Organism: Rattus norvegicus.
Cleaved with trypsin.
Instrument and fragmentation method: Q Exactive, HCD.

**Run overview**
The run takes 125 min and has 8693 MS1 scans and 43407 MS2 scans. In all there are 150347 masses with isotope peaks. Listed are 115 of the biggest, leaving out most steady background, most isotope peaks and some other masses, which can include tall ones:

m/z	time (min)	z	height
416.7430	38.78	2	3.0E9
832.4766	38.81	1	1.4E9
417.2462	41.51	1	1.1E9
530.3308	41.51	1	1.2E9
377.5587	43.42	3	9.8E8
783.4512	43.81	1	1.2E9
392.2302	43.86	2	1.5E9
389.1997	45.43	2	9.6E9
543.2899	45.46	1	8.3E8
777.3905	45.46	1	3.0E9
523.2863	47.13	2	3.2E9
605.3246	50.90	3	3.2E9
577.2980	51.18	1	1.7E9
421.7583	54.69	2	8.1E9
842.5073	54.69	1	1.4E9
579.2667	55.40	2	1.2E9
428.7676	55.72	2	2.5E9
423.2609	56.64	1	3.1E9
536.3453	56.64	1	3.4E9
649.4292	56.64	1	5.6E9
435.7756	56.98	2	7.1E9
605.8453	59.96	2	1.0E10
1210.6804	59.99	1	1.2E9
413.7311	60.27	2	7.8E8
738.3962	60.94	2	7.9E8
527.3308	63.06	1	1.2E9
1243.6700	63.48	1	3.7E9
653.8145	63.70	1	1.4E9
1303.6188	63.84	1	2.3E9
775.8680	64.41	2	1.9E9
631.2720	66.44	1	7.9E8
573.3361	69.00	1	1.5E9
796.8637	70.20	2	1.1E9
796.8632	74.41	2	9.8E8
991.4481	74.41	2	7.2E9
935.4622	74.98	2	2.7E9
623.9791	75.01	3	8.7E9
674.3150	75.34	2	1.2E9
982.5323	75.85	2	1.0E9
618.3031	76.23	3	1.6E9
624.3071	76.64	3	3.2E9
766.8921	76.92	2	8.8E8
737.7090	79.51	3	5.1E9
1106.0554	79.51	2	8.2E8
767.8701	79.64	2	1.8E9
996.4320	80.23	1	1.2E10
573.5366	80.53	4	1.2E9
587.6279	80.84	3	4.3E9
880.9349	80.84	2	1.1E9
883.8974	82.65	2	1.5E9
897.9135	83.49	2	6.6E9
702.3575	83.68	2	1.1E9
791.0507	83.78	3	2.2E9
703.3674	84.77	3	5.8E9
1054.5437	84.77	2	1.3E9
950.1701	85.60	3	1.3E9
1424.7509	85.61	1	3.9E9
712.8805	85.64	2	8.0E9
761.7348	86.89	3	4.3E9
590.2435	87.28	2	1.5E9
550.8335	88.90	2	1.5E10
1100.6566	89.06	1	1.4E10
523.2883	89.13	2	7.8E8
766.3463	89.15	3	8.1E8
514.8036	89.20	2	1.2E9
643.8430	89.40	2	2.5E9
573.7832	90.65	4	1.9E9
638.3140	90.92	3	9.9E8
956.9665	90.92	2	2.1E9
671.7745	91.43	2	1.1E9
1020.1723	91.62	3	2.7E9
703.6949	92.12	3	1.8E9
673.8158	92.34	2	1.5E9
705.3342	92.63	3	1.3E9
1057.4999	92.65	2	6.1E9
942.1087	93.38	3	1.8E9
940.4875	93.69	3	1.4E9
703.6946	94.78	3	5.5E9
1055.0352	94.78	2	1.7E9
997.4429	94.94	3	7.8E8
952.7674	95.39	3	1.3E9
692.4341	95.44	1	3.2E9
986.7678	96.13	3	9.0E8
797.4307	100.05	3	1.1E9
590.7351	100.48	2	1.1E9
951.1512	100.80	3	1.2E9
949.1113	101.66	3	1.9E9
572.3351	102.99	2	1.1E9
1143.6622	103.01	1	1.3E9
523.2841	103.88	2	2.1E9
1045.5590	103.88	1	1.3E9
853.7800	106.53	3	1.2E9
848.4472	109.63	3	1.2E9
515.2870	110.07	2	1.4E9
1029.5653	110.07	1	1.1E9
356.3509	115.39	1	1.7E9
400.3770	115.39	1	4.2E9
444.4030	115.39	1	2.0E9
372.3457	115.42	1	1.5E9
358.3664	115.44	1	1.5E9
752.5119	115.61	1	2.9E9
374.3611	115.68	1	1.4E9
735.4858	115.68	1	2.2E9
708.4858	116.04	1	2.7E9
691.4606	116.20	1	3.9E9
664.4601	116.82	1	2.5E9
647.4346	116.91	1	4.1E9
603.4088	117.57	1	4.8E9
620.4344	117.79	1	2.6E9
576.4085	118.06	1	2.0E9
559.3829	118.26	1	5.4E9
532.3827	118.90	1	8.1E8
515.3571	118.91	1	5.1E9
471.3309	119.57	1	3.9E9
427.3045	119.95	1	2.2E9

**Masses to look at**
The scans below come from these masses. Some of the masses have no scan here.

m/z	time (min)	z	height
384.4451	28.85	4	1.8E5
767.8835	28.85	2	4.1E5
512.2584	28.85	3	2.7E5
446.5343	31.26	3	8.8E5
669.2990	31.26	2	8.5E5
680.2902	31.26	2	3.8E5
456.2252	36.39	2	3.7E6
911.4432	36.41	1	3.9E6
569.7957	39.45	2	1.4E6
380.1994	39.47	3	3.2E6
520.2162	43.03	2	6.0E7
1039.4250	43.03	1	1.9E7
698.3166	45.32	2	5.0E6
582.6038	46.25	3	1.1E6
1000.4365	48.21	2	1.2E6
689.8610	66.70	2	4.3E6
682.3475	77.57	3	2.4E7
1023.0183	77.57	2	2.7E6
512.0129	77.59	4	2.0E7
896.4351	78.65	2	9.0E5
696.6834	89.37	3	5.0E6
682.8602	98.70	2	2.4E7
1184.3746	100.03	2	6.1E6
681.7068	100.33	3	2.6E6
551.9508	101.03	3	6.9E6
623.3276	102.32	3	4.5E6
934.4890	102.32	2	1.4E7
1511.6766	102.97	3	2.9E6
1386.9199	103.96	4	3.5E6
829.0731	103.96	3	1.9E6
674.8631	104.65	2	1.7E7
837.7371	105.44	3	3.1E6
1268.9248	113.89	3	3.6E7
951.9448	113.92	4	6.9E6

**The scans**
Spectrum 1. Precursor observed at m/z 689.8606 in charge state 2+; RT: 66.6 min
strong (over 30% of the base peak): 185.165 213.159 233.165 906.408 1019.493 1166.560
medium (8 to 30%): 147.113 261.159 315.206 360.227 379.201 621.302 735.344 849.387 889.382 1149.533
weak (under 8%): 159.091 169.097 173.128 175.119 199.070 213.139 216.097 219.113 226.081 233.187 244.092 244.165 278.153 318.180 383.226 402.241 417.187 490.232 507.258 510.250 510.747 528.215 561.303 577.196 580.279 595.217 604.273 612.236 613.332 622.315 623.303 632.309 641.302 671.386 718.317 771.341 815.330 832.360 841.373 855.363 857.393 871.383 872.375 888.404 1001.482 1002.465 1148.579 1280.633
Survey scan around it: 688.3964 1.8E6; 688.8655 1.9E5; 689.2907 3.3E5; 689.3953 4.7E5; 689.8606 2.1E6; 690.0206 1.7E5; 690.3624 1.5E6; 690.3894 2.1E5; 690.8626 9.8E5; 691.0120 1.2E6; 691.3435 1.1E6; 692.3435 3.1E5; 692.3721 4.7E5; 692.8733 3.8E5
Marked peaks:
  147.113 y1 +K
  278.153 y2 +M
  379.201 y3 +T
  507.258 y4 +Q
  621.302 y5 +N
  735.344 y6 +N
  849.387 y7 +N
  906.408 y8 +G
  1019.493 y9 +L
  510.250 y9(2+)
  1166.560 y10 +F
  213.159 b2 +VI
  360.227 b3 +F
  490.232 y4-NH3
  604.273 y5-NH3
  718.317 y6-NH3
  832.360 y7-NH3
  888.404 y8-H2O
  889.382 y8-NH3
  1001.482 y9-H2O
  1002.465 y9-NH3
  1149.533 y10-NH3
  185.165 a2
  233.165 internal-IF-CO
  261.159 internal-IF
  318.180 internal-FLG
Peptide: VIFLGNNNQTMK
Estimated probability: 0.99

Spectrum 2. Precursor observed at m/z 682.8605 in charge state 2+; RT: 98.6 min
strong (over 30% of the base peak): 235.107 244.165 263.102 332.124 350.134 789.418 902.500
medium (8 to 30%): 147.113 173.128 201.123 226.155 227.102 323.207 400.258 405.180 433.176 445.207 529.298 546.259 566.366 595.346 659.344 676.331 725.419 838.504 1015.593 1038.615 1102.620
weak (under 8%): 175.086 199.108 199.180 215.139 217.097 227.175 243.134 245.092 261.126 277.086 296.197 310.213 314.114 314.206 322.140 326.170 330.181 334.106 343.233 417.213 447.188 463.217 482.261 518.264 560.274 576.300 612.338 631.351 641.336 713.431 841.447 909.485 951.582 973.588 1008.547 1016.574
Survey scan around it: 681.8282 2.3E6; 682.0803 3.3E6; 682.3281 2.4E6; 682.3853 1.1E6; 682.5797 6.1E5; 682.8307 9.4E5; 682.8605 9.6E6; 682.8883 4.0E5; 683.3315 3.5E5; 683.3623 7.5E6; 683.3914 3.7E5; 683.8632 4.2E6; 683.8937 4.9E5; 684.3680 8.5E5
Marked peaks:
  147.113 y1 +K
  244.165 y2 +P
  343.233 y3 +V
  400.258 y4 +G
  529.298 y5 +E
  676.331 y6 +M[+15.9949]
  789.418 y7 +L
  902.500 y8 +L
  1015.593 y9 +I
  1102.620 y10 +S
  263.102 b2 +DF
  350.134 b3 +S
  463.217 b4 +I
  576.300 b5 +L
  226.155 y2-H2O
  612.338 y6-CH4SO
  725.419 y7-CH4SO
  838.504 y8-CH4SO
  951.582 y9-CH4SO
  1038.615 y10-CH4SO
  245.092 b2-H2O
  332.124 b3-H2O
  445.207 b4-H2O
  235.107 a2
  322.140 a3
  173.128 internal-SI-CO
  199.180 internal-IL-CO
  201.123 internal-SI
  227.175 internal-IL
  261.126 internal-LM[+15.9949]
  277.086 internal-M[+15.9949]E
  296.197 internal-SIL-H2O
  314.206 internal-SIL
  334.106 internal-M[+15.9949]EG
  433.176 internal-M[+15.9949]EGV
  447.188 internal-LM[+15.9949]EG
Peptide: DFSILLM[+15.9949]EGVPK
Estimated probability: 0.99

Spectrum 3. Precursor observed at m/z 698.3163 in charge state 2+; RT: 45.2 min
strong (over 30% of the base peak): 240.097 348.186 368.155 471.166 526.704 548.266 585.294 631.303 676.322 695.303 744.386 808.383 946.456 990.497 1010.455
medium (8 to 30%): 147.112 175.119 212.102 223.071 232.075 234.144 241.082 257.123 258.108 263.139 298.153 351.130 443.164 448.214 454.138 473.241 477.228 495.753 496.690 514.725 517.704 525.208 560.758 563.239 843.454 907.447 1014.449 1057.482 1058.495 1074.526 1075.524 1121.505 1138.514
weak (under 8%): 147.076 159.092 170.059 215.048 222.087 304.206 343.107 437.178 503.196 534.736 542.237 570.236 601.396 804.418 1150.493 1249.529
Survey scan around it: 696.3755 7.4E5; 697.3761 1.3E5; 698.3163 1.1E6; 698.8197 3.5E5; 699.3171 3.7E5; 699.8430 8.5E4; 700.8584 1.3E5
Marked peaks:
  147.112 y1 +K
  234.144 y2 +S
  348.186 y3 +N
  477.228 y4 +E
  548.266 y5 +A
  695.303 y6 +M[+15.9949]
  808.383 y7 +I
  907.447 y8 +V
  1010.455 y9 +C
  1138.514 y10 +Q
  258.108 b2 +EQ
  631.303 y6-CH4SO
  744.386 y7-CH4SO
  843.454 y8-CH4SO
  1074.526 y10-CH4SO
  560.758 y10-H2O(2+)
  240.097 b2-H2O
  241.082 b2-NH3
  368.155 b3-H2O
  471.166 b4-H2O
  570.236 b5-H2O
  232.075 internal-QC
  257.123 internal-QQ
  1075.524 y10-CH4SO+i
Peptide: EQQCVIM[+15.9949]AENSK
Estimated probability: 0.99

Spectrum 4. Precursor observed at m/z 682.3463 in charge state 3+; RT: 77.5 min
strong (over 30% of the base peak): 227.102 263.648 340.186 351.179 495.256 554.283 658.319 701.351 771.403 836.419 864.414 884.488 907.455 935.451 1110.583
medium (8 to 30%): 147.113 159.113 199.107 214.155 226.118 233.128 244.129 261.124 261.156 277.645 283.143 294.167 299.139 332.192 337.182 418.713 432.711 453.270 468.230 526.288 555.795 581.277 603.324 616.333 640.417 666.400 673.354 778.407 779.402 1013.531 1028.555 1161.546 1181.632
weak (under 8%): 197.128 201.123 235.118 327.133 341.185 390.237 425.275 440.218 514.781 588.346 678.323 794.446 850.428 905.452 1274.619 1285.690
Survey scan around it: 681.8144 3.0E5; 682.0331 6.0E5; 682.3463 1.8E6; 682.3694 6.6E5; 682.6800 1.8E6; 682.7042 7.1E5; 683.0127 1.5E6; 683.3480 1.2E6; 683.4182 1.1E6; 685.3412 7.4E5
Marked peaks:
  147.113 y1 +K
  261.156 y2 +N
  332.192 y3 +A
  495.256 y4 +Y
  658.319 y5 +Y
  771.403 y6 +L
  884.488 y7 +L
  1013.531 y8 +E
  1110.583 y9 +P
  555.795 y9(2+)
  294.167 b2 +RH
  554.283 b4 +PY
  277.645 b4(2+)
  701.351 b5 +F
  351.179 b5(2+)
  864.414 b6 +Y
  432.711 b6(2+)
  935.451 b7 +A
  468.230 b7(2+)
  1161.546 b9 +PE
  581.277 b9(2+)
  1274.619 b10 +L
  244.129 y2-NH3
  526.288 a4
  673.354 a5
  836.419 a6
  907.455 a7
  199.107 internal-PE-CO
  227.102 internal-PE
  233.128 internal-PY-CO
  235.118 internal-HP
  261.124 internal-PY
  299.139 internal-YY-CO
  327.133 internal-YY
  340.186 internal-PEL
  390.237 internal-LLY
  440.218 internal-LYY
  453.270 internal-PELL
  616.333 internal-PELLY
  779.402 internal-PELLYY
Peptide: RHPYFYAPELLYYANK
Estimated probability: 0.99

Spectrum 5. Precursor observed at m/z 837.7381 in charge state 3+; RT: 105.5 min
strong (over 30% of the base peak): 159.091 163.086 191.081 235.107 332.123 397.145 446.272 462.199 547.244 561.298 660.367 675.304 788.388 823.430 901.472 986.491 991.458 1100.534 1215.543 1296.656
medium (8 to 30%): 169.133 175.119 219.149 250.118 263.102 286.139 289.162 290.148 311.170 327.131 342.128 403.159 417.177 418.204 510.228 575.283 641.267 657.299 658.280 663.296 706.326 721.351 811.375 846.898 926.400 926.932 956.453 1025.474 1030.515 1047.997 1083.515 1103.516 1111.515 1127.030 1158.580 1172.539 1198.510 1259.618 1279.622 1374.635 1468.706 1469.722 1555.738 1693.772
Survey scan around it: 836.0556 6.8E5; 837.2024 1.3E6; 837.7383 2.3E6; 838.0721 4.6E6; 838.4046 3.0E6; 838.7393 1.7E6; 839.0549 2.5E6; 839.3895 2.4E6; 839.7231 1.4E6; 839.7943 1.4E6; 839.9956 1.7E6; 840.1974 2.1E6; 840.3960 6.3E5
Marked peaks:
  175.119 y1 +R
  446.272 y4 +TAV
  561.298 y5 +D
  660.367 y6 +V
  823.430 y7 +Y
  986.491 y8 +Y
  1296.656 y11 +PVN
  1468.706 y13 +GD
  1555.738 y14 +S
  846.898 y15(2+) +H
  191.081 b1 +[+43.0058]-F
  290.148 b2 +V
  462.199 b4 +DG
  575.283 b5 +L
  706.326 b6 +M
  1215.543 b11
  1083.515 y9-NH3
  1279.622 y11-NH3
  163.086 a1
  286.139 internal-DGL
  311.170 internal-PVN
  327.131 internal-YY
  397.145 internal-HSGD
  417.177 internal-DGLM
  1469.722 y13+i
Peptide: [+43.0058]-FVDGLMIHSGDPVNYYVDTAVR
Estimated probability: 0.85
Lower-ranked matches: something unlisted [0.15]

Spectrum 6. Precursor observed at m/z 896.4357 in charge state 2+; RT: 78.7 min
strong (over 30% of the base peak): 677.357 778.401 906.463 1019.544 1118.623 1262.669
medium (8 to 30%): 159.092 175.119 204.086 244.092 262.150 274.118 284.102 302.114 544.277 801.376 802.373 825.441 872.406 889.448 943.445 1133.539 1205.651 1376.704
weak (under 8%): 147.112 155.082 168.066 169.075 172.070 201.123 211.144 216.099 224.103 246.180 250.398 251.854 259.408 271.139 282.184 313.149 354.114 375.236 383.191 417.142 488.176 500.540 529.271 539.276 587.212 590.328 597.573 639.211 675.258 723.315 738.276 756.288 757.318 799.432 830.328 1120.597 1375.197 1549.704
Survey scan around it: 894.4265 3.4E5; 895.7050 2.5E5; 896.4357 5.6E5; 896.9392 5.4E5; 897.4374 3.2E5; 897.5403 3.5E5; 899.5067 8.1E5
Marked peaks:
  175.119 y1 +R
  262.150 y2 +S
  375.236 y3 +L
  590.328 y5 +SQ
  677.357 y6 +S
  778.401 y7 +T
  906.463 y8 +Q
  1019.544 y9 +L
  1118.623 y10 +V
  1205.651 y11 +S
  1262.669 y12 +G
  1376.704 y13 +N
  302.114 b2 +DW
  587.212 b5 +NNG
  889.448 y8-NH3
  284.102 b2-H2O
  756.288 b7-NH3
  274.118 a2
  172.070 internal-NG
  201.123 internal-LS
  216.099 internal-SQ
  159.092 imm. W
Peptide: DWNNGSVLQTSSQLSR
Estimated probability: 0.99

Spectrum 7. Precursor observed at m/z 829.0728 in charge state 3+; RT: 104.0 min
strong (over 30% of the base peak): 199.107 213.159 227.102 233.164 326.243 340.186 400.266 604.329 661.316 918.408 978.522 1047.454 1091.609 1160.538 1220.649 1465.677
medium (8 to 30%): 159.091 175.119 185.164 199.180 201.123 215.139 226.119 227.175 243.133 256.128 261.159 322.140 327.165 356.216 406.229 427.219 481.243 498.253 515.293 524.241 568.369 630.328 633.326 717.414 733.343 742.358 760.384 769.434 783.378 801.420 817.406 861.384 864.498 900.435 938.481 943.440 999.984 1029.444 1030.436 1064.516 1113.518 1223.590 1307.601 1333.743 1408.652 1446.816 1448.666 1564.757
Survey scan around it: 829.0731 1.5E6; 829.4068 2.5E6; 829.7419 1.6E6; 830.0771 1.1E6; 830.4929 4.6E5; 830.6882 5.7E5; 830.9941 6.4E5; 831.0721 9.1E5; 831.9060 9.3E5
Marked peaks:
  175.119 y1 +R
  400.266 y3 +PK
  515.293 y4 +D
  630.328 y5 +D
  861.384 y7 +CQ
  918.408 y8 +G
  1047.454 y9 +E
  1160.538 y10 +L
  1307.601 y11 +F
  1408.652 y12 +T
  1465.677 y13 +G
  733.343 y13(2+)
  1564.757 y14 +V
  943.440 y17(2+) +SAY
  999.984 y18(2+) +I
  1064.516 y19(2+) +E
  742.358 y20(3+) +P
  261.159 b2 +FI
  1029.444 y9-H2O
  1030.436 y9-NH3
  233.164 a2
  322.140 internal-SAY
  340.186 internal-IPE
  427.219 internal-PEIS
  498.253 internal-PEISA
  661.316 internal-PEISAY
Peptide: FIPEISAYVGTFLEGCQDDPKR
Estimated probability: 0.99
Apparently also in the isolation window: LVLLELNFLPTTGTK, charge 2, m/z 829.99; its peaks: b2 213.159, b3 326.243, y4 406.229, b5 568.369, y6 604.329, y7 717.414, y9 978.522, y10 1091.609, y11 1220.649, y12 1333.743, y13 1446.816

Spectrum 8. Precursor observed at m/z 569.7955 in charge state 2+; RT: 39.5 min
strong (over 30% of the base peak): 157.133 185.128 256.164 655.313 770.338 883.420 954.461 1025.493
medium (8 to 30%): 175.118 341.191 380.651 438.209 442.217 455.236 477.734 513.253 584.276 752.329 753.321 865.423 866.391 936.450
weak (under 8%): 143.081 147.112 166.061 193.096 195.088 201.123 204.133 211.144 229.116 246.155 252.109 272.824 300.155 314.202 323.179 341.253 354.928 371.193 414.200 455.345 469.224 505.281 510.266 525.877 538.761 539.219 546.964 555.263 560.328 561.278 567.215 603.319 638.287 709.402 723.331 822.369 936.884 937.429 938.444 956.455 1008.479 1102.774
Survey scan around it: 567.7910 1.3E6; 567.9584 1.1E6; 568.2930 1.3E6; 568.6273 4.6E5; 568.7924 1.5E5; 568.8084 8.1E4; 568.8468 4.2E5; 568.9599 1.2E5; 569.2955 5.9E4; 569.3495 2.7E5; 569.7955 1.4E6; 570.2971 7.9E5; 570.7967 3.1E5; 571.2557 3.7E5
Marked peaks:
  147.112 y1 +K
  204.133 y2 +G
  341.191 y3 +H
  455.236 y4 +N
  584.276 y5 +E
  655.313 y6 +A
  770.338 y7 +D
  883.420 y8 +L
  442.217 y8(2+)
  954.461 y9 +A
  477.734 y9(2+)
  1025.493 y10 +A
  513.253 y10(2+)
  185.128 b2 +IA
  256.164 b3 +A
  323.179 y3-H2O
  438.209 y4-NH3
  638.287 y6-NH3
  752.329 y7-H2O
  866.391 y8-NH3
  936.450 y9-H2O
  937.429 y9-NH3
  469.224 y9-NH3(2+)
  1008.479 y10-NH3
  157.133 a2
  561.278 prec-NH3(2+)
  143.081 internal-AA
  195.088 internal-HG
  201.123 internal-LD-CO
  229.116 internal-LD
  252.109 internal-NH
  300.155 internal-ALD
  371.193 internal-AALD
Peptide: IAALDAENHGK
Estimated probability: 0.99

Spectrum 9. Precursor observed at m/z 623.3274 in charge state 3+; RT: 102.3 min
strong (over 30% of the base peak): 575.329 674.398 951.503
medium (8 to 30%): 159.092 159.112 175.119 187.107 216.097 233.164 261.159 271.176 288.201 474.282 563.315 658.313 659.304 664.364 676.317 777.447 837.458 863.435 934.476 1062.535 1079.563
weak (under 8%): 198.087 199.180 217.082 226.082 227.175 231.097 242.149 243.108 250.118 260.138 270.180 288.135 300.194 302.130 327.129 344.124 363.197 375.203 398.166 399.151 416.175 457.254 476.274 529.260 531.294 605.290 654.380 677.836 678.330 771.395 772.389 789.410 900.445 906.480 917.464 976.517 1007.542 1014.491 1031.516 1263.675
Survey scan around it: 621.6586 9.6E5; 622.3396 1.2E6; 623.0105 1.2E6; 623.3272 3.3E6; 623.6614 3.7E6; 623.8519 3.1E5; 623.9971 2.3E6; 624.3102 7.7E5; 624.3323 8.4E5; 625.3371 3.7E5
Marked peaks:
  175.119 y1 +R
  288.201 y2 +L
  474.282 y3 +W
  575.329 y4 +T
  674.398 y5 +V
  837.458 y6 +Y
  951.503 y7 +N
  1079.563 y8 +Q
  1263.675 y10 +AL
  261.159 b2 +FL
  375.203 b3 +N
  605.290 b5 +TE
  789.410 b7 +AL
  917.464 b8 +Q
  1031.516 b9 +N
  271.176 y2-NH3
  457.254 y3-NH3
  934.476 y7-NH3
  1062.535 y8-NH3
  658.313 b6-H2O
  659.304 b6-NH3
  771.395 b7-H2O
  772.389 b7-NH3
  900.445 b8-NH3
  1014.491 b9-NH3
  233.164 a2
  198.087 internal-NT-H2O
  216.097 internal-NT
  231.097 internal-TE
  242.149 internal-LQ
  243.108 internal-QN
  260.138 internal-TW-CO
  288.135 internal-TW
  416.175 internal-NTEA
  159.092 imm. W
Peptide: FLNTEALQNYVTWLR
Estimated probability: 0.99

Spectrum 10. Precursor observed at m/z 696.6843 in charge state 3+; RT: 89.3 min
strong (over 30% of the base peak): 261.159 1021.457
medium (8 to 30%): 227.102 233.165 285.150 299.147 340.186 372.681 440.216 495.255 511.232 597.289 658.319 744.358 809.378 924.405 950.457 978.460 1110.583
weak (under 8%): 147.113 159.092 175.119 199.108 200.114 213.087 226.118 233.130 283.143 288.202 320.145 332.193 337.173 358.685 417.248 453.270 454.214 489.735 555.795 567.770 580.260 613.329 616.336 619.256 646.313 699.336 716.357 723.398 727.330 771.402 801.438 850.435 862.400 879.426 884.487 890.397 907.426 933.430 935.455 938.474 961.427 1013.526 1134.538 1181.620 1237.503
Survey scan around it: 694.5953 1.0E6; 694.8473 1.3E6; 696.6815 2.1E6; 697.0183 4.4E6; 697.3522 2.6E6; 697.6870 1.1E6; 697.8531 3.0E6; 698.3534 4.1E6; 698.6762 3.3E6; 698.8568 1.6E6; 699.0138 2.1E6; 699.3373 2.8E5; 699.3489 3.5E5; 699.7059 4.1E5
Against scan 4, the neutral mass is about 43.01 Da heavier. The peaks in common include scan 4's y3, y4, y5, y6, y7, y8, y9 and y9(2+). Shifted by that mass, divided by the ion's charge: scan 4's b2 to 337.173, b4 to 597.289, b4(2+) to 299.147, b5 to 744.358, b5(2+) to 372.681.
Marked peaks:
  147.113 y1 +K
  261.159 y2 +N
  332.193 y3 +A
  495.255 y4 +Y
  658.319 y5 +Y
  771.402 y6 +L
  884.487 y7 +L
  1013.526 y8 +E
  1110.583 y9 +P
  555.795 y9(2+)
  1181.620 y10 +A
  200.114 b1 +[+43.0058]-R
  337.173 b2 +H
  597.289 b4 +PY
  299.147 b4(2+)
  744.358 b5 +F
  372.681 b5(2+)
  907.426 b6 +Y
  454.214 b6(2+)
  978.460 b7 +A
  489.735 b7(2+)
  320.145 b2-NH3
  580.260 b4-NH3
  727.330 b5-NH3
  890.397 b6-NH3
  961.427 b7-NH3
  716.357 a5
  879.426 a6
  950.457 a7
  340.186 internal-PEL
  440.216 internal-LYY
  453.270 internal-PELL
  616.336 internal-PELLY
Peptide: [+43.0058]-RHPYFYAPELLYYANK
Estimated probability: 0.90

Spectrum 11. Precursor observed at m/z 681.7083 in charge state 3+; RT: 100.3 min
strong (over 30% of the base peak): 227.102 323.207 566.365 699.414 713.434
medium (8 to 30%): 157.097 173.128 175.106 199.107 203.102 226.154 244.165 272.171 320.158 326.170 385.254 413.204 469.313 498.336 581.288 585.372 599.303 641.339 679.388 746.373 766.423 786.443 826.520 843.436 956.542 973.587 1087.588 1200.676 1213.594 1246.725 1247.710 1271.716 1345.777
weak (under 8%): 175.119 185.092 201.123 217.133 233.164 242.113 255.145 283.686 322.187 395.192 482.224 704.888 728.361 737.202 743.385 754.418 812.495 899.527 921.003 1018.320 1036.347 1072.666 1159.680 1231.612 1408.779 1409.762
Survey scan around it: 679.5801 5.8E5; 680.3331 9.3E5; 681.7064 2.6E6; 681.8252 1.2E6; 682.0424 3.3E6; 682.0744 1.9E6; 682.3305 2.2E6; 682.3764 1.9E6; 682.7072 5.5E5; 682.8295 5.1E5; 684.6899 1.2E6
Marked peaks:
  175.119 y1 +R
  272.171 y2 +P
  385.254 y3 +L
  498.336 y4 +I
  585.372 y5 +S
  699.414 y6 +N
  812.495 y7 +I
  899.527 y8 +S
  956.542 y9 +G
  1087.588 y10 +M
  1200.676 y11 +I
  1271.716 y12 +A
  1408.779 y13 +H
  704.888 y13(2+)
  921.003 y17(2+)
  203.102 b2 +TT
  843.436 b8
  1231.612 b12
  255.145 y2-NH3
  185.092 b2-H2O
  242.113 b3-H2O
  1213.594 b12-H2O
  175.106 a2
  320.158 internal-GYV
  322.187 internal-IHA
Peptide: TTGYVIHAIMGSINSILPR
Estimated probability: 0.99

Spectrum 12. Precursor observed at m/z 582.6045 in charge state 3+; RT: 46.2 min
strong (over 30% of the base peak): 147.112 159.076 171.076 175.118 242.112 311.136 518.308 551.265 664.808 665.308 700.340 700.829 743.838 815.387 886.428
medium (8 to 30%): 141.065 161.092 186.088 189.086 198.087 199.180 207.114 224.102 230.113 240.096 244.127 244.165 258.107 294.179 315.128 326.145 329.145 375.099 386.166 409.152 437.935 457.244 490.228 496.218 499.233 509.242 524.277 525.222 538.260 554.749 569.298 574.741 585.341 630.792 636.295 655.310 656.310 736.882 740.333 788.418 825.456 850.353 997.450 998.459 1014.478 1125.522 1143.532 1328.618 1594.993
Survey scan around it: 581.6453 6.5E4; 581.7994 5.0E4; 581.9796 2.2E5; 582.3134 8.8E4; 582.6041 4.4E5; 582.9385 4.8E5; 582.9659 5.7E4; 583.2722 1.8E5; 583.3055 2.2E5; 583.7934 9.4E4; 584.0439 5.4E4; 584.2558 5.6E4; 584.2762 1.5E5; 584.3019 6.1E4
Marked peaks:
  147.112 y1 +K
  294.179 y2 +F
  457.244 y3 +Y
  585.341 y4 +K
  815.387 y6 +DD
  886.428 y7 +A
  1014.478 y8 +Q
  1143.532 y9 +E
  636.295 y11(2+) +GA
  1328.618 y12 +G
  664.808 y12(2+)
  743.838 y14(2+) +SA
  159.076 b2 +AS
  997.450 y8-NH3
  499.233 y8-NH3(2+)
  1125.522 y9-H2O
  141.065 b2-H2O
  242.112 b3-H2O
  329.145 b4-H2O
  161.092 internal-ST-CO
  171.076 internal-ST-H2O
  186.088 internal-AGG
  189.086 internal-ST
  230.113 internal-EQ-CO
  240.096 internal-EQ-H2O
  244.127 internal-DK
  258.107 internal-EQ
  311.136 internal-YF
  315.128 internal-QAD
  386.166 internal-GAEQ
  665.308 y12(2+)+i
  998.459 y8-NH3+i
Peptide: ASTSAGGAEQADDKYFK
Estimated probability: 0.99

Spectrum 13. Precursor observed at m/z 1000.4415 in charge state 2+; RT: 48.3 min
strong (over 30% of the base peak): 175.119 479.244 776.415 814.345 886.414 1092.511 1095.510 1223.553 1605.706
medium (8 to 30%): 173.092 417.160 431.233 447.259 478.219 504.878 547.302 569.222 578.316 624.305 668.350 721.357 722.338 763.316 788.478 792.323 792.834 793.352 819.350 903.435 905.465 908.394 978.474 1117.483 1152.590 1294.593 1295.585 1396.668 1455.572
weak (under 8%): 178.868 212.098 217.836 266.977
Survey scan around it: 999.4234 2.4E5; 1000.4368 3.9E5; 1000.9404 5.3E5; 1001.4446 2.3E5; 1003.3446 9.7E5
Marked peaks:
  479.244 y5
  578.316 y6 +V
  776.415 y8 +PT
  978.474 y10 +SD
  1092.511 y11 +N
  1223.553 y12 +M
  1294.593 y13 +A
  173.092 b2 +TA
  417.160 b4 +ED
  1295.585 y13+i
Peptide: TAEDSTTAMNSDPTVGSSTK
Estimated probability: 0.90

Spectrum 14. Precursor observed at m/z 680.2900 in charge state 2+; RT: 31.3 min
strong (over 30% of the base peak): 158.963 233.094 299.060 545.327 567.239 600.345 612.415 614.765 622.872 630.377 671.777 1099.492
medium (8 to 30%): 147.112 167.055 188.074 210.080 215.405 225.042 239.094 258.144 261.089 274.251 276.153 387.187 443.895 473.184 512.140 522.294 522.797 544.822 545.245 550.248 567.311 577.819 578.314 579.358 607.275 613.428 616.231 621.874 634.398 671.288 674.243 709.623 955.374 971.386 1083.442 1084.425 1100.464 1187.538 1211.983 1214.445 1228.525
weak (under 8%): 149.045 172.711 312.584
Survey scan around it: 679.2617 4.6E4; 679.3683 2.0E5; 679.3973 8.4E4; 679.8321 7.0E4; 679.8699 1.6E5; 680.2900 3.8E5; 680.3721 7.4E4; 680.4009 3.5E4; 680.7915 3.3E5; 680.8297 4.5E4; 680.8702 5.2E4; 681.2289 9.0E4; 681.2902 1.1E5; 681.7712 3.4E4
Marked peaks:
  147.112 y1 +K
  276.153 y2 +E
  1099.492 y9
  550.248 y9(2+)
  1228.525 y10 +E
  614.765 y10(2+)
  261.089 b2 +ME
  512.140 b4 +ND[+21.9819]
  955.374 b8
  1084.425 b9 +E
  258.144 y2-H2O
  387.187 y3-H2O
  233.094 a2
  671.288 prec-H2O(2+)
  671.777 prec-NH3(2+)
Peptide: MENDESVKEEK with a sodium ion in place of a proton (+21.982 Da); the site is not settled
Estimated probability: 0.90

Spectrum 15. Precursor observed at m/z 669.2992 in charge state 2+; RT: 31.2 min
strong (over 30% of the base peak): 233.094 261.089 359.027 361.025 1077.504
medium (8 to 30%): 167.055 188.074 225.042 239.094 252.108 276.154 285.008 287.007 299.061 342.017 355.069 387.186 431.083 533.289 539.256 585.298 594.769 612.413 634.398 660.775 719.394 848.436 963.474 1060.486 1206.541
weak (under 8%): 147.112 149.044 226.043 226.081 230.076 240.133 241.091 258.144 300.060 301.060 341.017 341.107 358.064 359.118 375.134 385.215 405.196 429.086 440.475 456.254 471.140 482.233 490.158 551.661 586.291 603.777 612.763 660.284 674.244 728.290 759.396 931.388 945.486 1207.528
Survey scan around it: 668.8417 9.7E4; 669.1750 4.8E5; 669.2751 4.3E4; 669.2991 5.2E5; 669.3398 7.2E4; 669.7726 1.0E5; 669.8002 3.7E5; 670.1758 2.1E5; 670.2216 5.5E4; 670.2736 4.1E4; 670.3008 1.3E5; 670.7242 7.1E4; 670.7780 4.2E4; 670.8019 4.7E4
Relative to scan 14, the neutral mass is about 21.98 Da lighter. Shared peaks include scan 14's b2, y1 and y2. Moved by the same mass, divided by the ion's charge: scan 14's b4 to 490.158, y9 to 1077.504, y9(2+) to 539.256, y10 to 1206.541, y10(2+) to 603.777.
Marked peaks:
  147.112 y1 +K
  276.154 y2 +E
  405.196 y3 +E
  533.289 y4 +K
  719.394 y6 +SV
  848.436 y7 +E
  963.474 y8 +D
  482.233 y8(2+)
  1077.504 y9 +N
  539.256 y9(2+)
  1206.541 y10 +E
  603.777 y10(2+)
  261.089 b2 +ME
  375.134 b3 +N
  490.158 b4 +D
  258.144 y2-H2O
  387.186 y3-H2O
  1060.486 y9-NH3
  594.769 y10-H2O(2+)
  233.094 a2
  660.284 prec-H2O(2+)
  660.775 prec-NH3(2+)
  341.107 internal-END-H2O
  359.118 internal-END
Peptide: MENDESVKEEK
Estimated probability: 0.99

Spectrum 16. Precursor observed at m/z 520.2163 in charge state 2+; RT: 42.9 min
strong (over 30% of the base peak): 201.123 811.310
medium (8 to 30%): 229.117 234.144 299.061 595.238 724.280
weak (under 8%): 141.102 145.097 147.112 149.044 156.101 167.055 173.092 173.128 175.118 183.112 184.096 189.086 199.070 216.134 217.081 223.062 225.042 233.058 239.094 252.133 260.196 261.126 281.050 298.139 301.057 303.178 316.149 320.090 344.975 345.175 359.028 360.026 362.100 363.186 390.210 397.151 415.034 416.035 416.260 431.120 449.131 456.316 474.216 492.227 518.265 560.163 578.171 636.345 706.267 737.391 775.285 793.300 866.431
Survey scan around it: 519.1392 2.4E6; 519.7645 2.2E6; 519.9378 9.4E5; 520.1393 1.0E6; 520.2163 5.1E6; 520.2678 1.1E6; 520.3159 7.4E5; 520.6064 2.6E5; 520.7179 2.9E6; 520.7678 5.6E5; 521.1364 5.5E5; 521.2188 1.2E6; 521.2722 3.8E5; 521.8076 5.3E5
Marked peaks:
  147.112 y1 +K
  234.144 y2 +S
  363.186 y3 +E
  492.227 y4 +E
  595.238 y5 +C
  724.280 y6 +E
  811.310 y7 +S
  229.117 b2 +DL
  316.149 b3 +S
  216.134 y2-H2O
  345.175 y3-H2O
  474.216 y4-H2O
  706.267 y6-H2O
  793.300 y7-H2O
  397.151 y7-H2O(2+)
  298.139 b3-H2O
  201.123 a2
  189.086 internal-SE-CO
  199.070 internal-SE-H2O
  217.081 internal-SE
  233.058 internal-EC
  320.090 internal-SEC
  362.100 internal-ECE
  449.131 internal-SECE
Peptide: DLSECEESK
Estimated probability: 0.99

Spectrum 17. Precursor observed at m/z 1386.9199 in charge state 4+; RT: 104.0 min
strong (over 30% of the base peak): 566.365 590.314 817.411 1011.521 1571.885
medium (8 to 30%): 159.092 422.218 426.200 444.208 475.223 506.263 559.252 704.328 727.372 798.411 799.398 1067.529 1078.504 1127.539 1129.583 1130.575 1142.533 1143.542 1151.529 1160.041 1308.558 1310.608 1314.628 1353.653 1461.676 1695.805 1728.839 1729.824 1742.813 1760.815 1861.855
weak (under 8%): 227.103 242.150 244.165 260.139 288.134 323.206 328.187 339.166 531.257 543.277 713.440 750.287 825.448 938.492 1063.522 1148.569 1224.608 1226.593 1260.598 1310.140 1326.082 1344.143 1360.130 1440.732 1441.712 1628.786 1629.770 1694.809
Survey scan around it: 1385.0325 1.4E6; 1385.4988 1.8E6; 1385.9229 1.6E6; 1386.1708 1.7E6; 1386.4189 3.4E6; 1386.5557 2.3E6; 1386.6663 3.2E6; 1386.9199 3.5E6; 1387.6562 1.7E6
Marked peaks: nothing assigned
Peptide: no reliable match

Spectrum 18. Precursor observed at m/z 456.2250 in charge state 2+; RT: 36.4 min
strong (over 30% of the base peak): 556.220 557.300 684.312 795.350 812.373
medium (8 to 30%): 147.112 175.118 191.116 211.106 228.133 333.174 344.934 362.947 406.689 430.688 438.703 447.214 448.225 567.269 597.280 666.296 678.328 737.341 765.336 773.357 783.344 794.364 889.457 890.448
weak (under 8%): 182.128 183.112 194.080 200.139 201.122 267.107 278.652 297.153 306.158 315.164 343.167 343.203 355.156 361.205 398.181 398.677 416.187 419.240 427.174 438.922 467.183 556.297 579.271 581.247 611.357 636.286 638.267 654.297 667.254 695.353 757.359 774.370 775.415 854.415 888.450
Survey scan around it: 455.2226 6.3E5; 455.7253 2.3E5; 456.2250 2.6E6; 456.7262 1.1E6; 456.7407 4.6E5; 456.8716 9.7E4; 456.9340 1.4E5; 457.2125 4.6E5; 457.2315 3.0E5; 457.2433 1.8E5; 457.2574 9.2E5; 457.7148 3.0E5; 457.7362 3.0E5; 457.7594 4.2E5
Marked peaks:
  147.112 y1 +K
  333.174 y3 +GE
  597.280 y5 +LE[+21.9819]
  684.312 y6 +S
  812.373 y7 +Q
  406.689 y7(2+)
  228.133 b2 +VQ
  315.164 b3 +S
  579.271 b5 +LE[+21.9819]
  636.286 b6 +G
  765.336 b7 +E
  666.296 y6-H2O
  794.364 y7-H2O
  795.350 y7-NH3
  211.106 b2-NH3
  297.153 b3-H2O
  200.139 a2
  737.341 a7
  447.214 prec-H2O(2+)
  183.112 internal-SL-H2O
  201.122 internal-SL
Peptide: VQSLEGEK with a sodium ion in place of a proton (+21.982 Da); the site is not settled
Estimated probability: 0.90

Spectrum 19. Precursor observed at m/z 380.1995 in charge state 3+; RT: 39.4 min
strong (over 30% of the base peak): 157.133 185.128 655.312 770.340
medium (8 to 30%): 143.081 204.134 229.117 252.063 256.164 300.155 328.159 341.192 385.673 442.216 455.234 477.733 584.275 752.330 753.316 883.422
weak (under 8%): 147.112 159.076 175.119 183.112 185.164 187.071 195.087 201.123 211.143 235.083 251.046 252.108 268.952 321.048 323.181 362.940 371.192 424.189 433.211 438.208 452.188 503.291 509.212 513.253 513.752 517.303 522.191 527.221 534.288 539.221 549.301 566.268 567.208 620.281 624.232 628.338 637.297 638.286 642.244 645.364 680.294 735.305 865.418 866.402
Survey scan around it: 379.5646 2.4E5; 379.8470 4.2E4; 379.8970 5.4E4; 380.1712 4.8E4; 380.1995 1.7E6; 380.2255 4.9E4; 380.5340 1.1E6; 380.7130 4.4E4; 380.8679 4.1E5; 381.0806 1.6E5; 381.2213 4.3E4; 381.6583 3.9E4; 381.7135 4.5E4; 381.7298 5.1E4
Same neutral mass as scan 8, at another charge and at about the same time. Shared peaks include scan 8's y4, y5, y6, y7, y8, y8(2+), y9(2+) and y10(2+).
Marked peaks:
  147.112 y1 +K
  204.134 y2 +G
  341.192 y3 +H
  455.234 y4 +N
  584.275 y5 +E
  655.312 y6 +A
  328.159 y6(2+)
  770.340 y7 +D
  385.673 y7(2+)
  883.422 y8 +L
  442.216 y8(2+)
  477.733 y9(2+) +A
  513.253 y10(2+) +A
  185.128 b2 +IA
  256.164 b3 +A
  323.181 y3-H2O
  438.208 y4-NH3
  566.268 y5-H2O
  637.297 y6-H2O
  638.286 y6-NH3
  752.330 y7-H2O
  753.316 y7-NH3
  865.418 y8-H2O
  866.402 y8-NH3
  433.211 y8-H2O(2+)
  157.133 a2
  143.081 internal-AA
  159.076 internal-DA-CO
  187.071 internal-DA
  195.087 internal-HG
  201.123 internal-LD-CO
  229.117 internal-LD
  252.108 internal-NH
  300.155 internal-ALD
  371.192 internal-AALD
  452.188 internal-AENH
  513.752 y10(2+)+i
Peptide: IAALDAENHGK
Estimated probability: 0.99

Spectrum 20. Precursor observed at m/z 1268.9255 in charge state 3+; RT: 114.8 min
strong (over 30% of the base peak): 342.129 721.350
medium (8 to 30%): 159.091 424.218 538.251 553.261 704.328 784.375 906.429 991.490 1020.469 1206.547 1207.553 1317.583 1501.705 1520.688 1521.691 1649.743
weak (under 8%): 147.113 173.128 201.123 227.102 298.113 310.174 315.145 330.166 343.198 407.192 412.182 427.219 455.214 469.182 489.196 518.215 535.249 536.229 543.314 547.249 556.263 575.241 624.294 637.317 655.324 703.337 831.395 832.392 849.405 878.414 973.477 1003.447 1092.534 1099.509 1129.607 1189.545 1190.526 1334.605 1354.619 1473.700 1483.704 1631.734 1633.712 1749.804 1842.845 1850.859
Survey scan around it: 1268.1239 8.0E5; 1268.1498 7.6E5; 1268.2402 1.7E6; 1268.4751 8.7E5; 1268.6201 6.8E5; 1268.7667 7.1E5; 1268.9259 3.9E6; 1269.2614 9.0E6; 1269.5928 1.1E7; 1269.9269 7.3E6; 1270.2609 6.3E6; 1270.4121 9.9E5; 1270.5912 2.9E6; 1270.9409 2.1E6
Marked peaks:
  147.113 y1 +K
  310.174 y2 +Y
  424.218 y3 +N
  553.261 y4 +E
  624.294 y5 +A
  721.350 y6 +P
  849.405 y7 +Q
  906.429 y8 +G
  1020.469 y9 +N
  1206.547 y10 +W
  1334.605 y11 +Q
  1520.688 y12 +W
  1649.743 y13 +E
  1631.734 y27(2+)
  343.198 b3 +DKV
  543.314 b5 +SL
  878.414 b8 +TCM
  991.490 b9 +I
  1092.534 b10 +T
  1207.553 b11 +D
  1354.619 b12 +F
  1501.705 b13 +F
  1842.845 b16 +PED
  407.192 y3-NH3
  535.249 y4-H2O
  536.229 y4-NH3
  703.337 y6-H2O
  704.328 y6-NH3
  831.395 y7-H2O
  832.392 y7-NH3
  1003.447 y9-NH3
  1317.583 y11-NH3
  227.102 b2-NH3
  973.477 b9-H2O
  1189.545 b11-H2O
  1190.526 b11-NH3
  1483.704 b13-H2O
  1473.700 a13
  173.128 internal-SL-CO
  201.123 internal-SL
  315.145 internal-WQ
  330.166 internal-ITD
  342.129 internal-PED
  412.182 internal-PAEN
  455.214 internal-PEDI
  489.196 internal-FPED
  556.263 internal-PEDIT
  575.241 internal-PAENY
  655.324 internal-PEDITV
  159.091 imm. W
  1521.691 y12+i
Peptide: DKVSLTCMITDFFPEDITVEWQWNGQPAENYK
Estimated probability: 0.99

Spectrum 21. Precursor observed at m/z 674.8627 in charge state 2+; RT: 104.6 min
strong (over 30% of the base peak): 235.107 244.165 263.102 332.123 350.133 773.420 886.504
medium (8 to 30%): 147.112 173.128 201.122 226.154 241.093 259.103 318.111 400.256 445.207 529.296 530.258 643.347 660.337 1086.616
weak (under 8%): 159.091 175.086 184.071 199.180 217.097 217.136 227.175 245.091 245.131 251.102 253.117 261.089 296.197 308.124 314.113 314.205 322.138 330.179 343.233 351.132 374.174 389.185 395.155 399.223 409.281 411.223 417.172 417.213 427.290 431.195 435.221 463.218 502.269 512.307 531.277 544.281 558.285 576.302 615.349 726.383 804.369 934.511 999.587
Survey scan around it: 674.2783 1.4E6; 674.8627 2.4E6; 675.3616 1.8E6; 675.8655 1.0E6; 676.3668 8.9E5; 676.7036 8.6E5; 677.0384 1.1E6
Relative to scan 2, this peptide measures about 16.00 Da lighter. Recurring here: that scan's b3, b4, b5, y1, y2, y3, y4 and y5. Moved by the same mass: that scan's y6 to 660.337, y7 to 773.420, y8 to 886.504, y9 to 999.587, y10 to 1086.616.
Marked peaks:
  147.112 y1 +K
  244.165 y2 +P
  343.233 y3 +V
  400.256 y4 +G
  529.296 y5 +E
  660.337 y6 +M
  773.420 y7 +L
  886.504 y8 +L
  999.587 y9 +I
  1086.616 y10 +S
  263.102 b2 +DF
  350.133 b3 +S
  463.218 b4 +I
  576.302 b5 +L
  226.154 y2-H2O
  245.091 b2-H2O
  332.123 b3-H2O
  445.207 b4-H2O
  558.285 b5-H2O
  235.107 a2
  322.138 a3
  435.221 a4
  173.128 internal-SI-CO
  199.180 internal-IL-CO
  201.122 internal-SI
  217.136 internal-LM-CO
  227.175 internal-IL
  245.131 internal-LM
  261.089 internal-ME
  296.197 internal-SIL-H2O
  314.205 internal-SIL
  318.111 internal-MEG
  374.174 internal-LME
  427.290 internal-SILL
  431.195 internal-LMEG
Peptide: DFSILLMEGVPK
Estimated probability: 0.99

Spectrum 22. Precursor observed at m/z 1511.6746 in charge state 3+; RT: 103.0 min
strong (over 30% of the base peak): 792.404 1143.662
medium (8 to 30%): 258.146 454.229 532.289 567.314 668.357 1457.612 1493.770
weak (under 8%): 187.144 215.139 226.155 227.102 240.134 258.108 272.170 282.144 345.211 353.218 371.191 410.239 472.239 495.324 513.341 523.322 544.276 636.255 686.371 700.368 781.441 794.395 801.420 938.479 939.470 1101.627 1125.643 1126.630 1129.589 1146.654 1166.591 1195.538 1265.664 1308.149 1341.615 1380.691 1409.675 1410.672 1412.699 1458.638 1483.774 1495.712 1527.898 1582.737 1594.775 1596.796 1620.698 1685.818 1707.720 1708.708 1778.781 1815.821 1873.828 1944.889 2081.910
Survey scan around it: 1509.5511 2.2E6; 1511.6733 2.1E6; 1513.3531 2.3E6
Marked peaks:
  272.170 y2 +PR
  532.289 y4 +PY
  792.404 y6 +PY
  1195.538 y10
  1457.612 y12 +DF
  1620.698 y13 +Y
  1707.720 y14 +S
  1778.781 y15 +A
  258.146 b3 +GVT
  240.134 b3-H2O
  353.218 b4-H2O
  410.239 b5-H2O
  523.322 b6-H2O
  1582.737 b15-H2O
Peptide: GVTIGIMDDGIDYLHPDLAYNYNSDASYDFSSNDPYPYPR picked at isotope +2
Estimated probability: 0.55
Lower-ranked matches: something unlisted [0.45]

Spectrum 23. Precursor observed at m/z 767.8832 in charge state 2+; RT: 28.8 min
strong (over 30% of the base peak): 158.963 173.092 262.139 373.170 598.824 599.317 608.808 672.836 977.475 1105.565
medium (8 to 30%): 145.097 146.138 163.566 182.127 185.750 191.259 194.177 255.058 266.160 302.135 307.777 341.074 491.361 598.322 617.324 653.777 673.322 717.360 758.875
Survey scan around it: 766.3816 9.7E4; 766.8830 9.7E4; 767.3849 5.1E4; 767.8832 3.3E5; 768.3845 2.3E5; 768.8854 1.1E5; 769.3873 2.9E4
Marked peaks:
  262.139 y2 +DK
  977.475 y8
  1105.565 y9 +K
  617.324 y10(2+) +Q
  717.360 y12(2+) +AE
  173.092 b2 +TA
  302.135 b3 +E
  673.322 b6 +QKD
  373.170 y3-H2O
  608.808 y10-NH3(2+)
  672.836 y11-H2O(2+)
  145.097 a2
  758.875 prec-H2O(2+)
Peptide: TAEQKDETLKEDK
Estimated probability: 0.99

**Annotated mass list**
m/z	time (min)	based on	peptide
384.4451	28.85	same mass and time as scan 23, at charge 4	TAEQKDETLKEDK
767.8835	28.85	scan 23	TAEQKDETLKEDK
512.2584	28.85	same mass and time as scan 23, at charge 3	TAEQKDETLKEDK
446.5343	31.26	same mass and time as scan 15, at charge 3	MENDESVKEEK
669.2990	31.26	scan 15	MENDESVKEEK
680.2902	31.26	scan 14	MENDESVKEEK with a sodium ion in place of a proton (+21.982 Da) (unlocalised)
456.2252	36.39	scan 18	VQSLEGEK and a sodium ion in place of a proton (+21.982 Da), position not fixed by the fragments
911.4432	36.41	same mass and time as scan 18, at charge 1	VQSLEGEK and a sodium ion in place of a proton (+21.982 Da), position not fixed by the fragments
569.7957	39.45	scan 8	IAALDAENHGK
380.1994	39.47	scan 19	IAALDAENHGK
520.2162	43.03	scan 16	DLSECEESK
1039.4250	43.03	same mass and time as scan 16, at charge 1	DLSECEESK
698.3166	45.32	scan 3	EQQCVIM[+15.9949]AENSK
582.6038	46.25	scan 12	ASTSAGGAEQADDKYFK
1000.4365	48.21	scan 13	TAEDSTTAMNSDPTVGSSTK
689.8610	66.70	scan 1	VIFLGNNNQTMK
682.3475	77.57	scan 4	RHPYFYAPELLYYANK
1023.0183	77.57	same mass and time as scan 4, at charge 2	RHPYFYAPELLYYANK
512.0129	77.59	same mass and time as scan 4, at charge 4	RHPYFYAPELLYYANK
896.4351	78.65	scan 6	DWNNGSVLQTSSQLSR
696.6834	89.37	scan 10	[+43.0058]-RHPYFYAPELLYYANK
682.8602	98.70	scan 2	DFSILLM[+15.9949]EGVPK
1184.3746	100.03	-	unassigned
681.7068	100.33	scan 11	TTGYVIHAIMGSINSILPR
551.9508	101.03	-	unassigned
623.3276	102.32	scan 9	FLNTEALQNYVTWLR
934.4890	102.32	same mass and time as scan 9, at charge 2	FLNTEALQNYVTWLR
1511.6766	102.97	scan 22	GVTIGIMDDGIDYLHPDLAYNYNSDASYDFSSNDPYPYPR picked at isotope +2 (uncertain)
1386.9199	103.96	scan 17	unassigned
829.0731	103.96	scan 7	FIPEISAYVGTFLEGCQDDPKR
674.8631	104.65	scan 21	DFSILLMEGVPK
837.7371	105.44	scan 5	[+43.0058]-FVDGLMIHSGDPVNYYVDTAVR
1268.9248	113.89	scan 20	DKVSLTCMITDFFPEDITVEWQWNGQPAENYK
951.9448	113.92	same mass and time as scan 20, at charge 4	DKVSLTCMITDFFPEDITVEWQWNGQPAENYK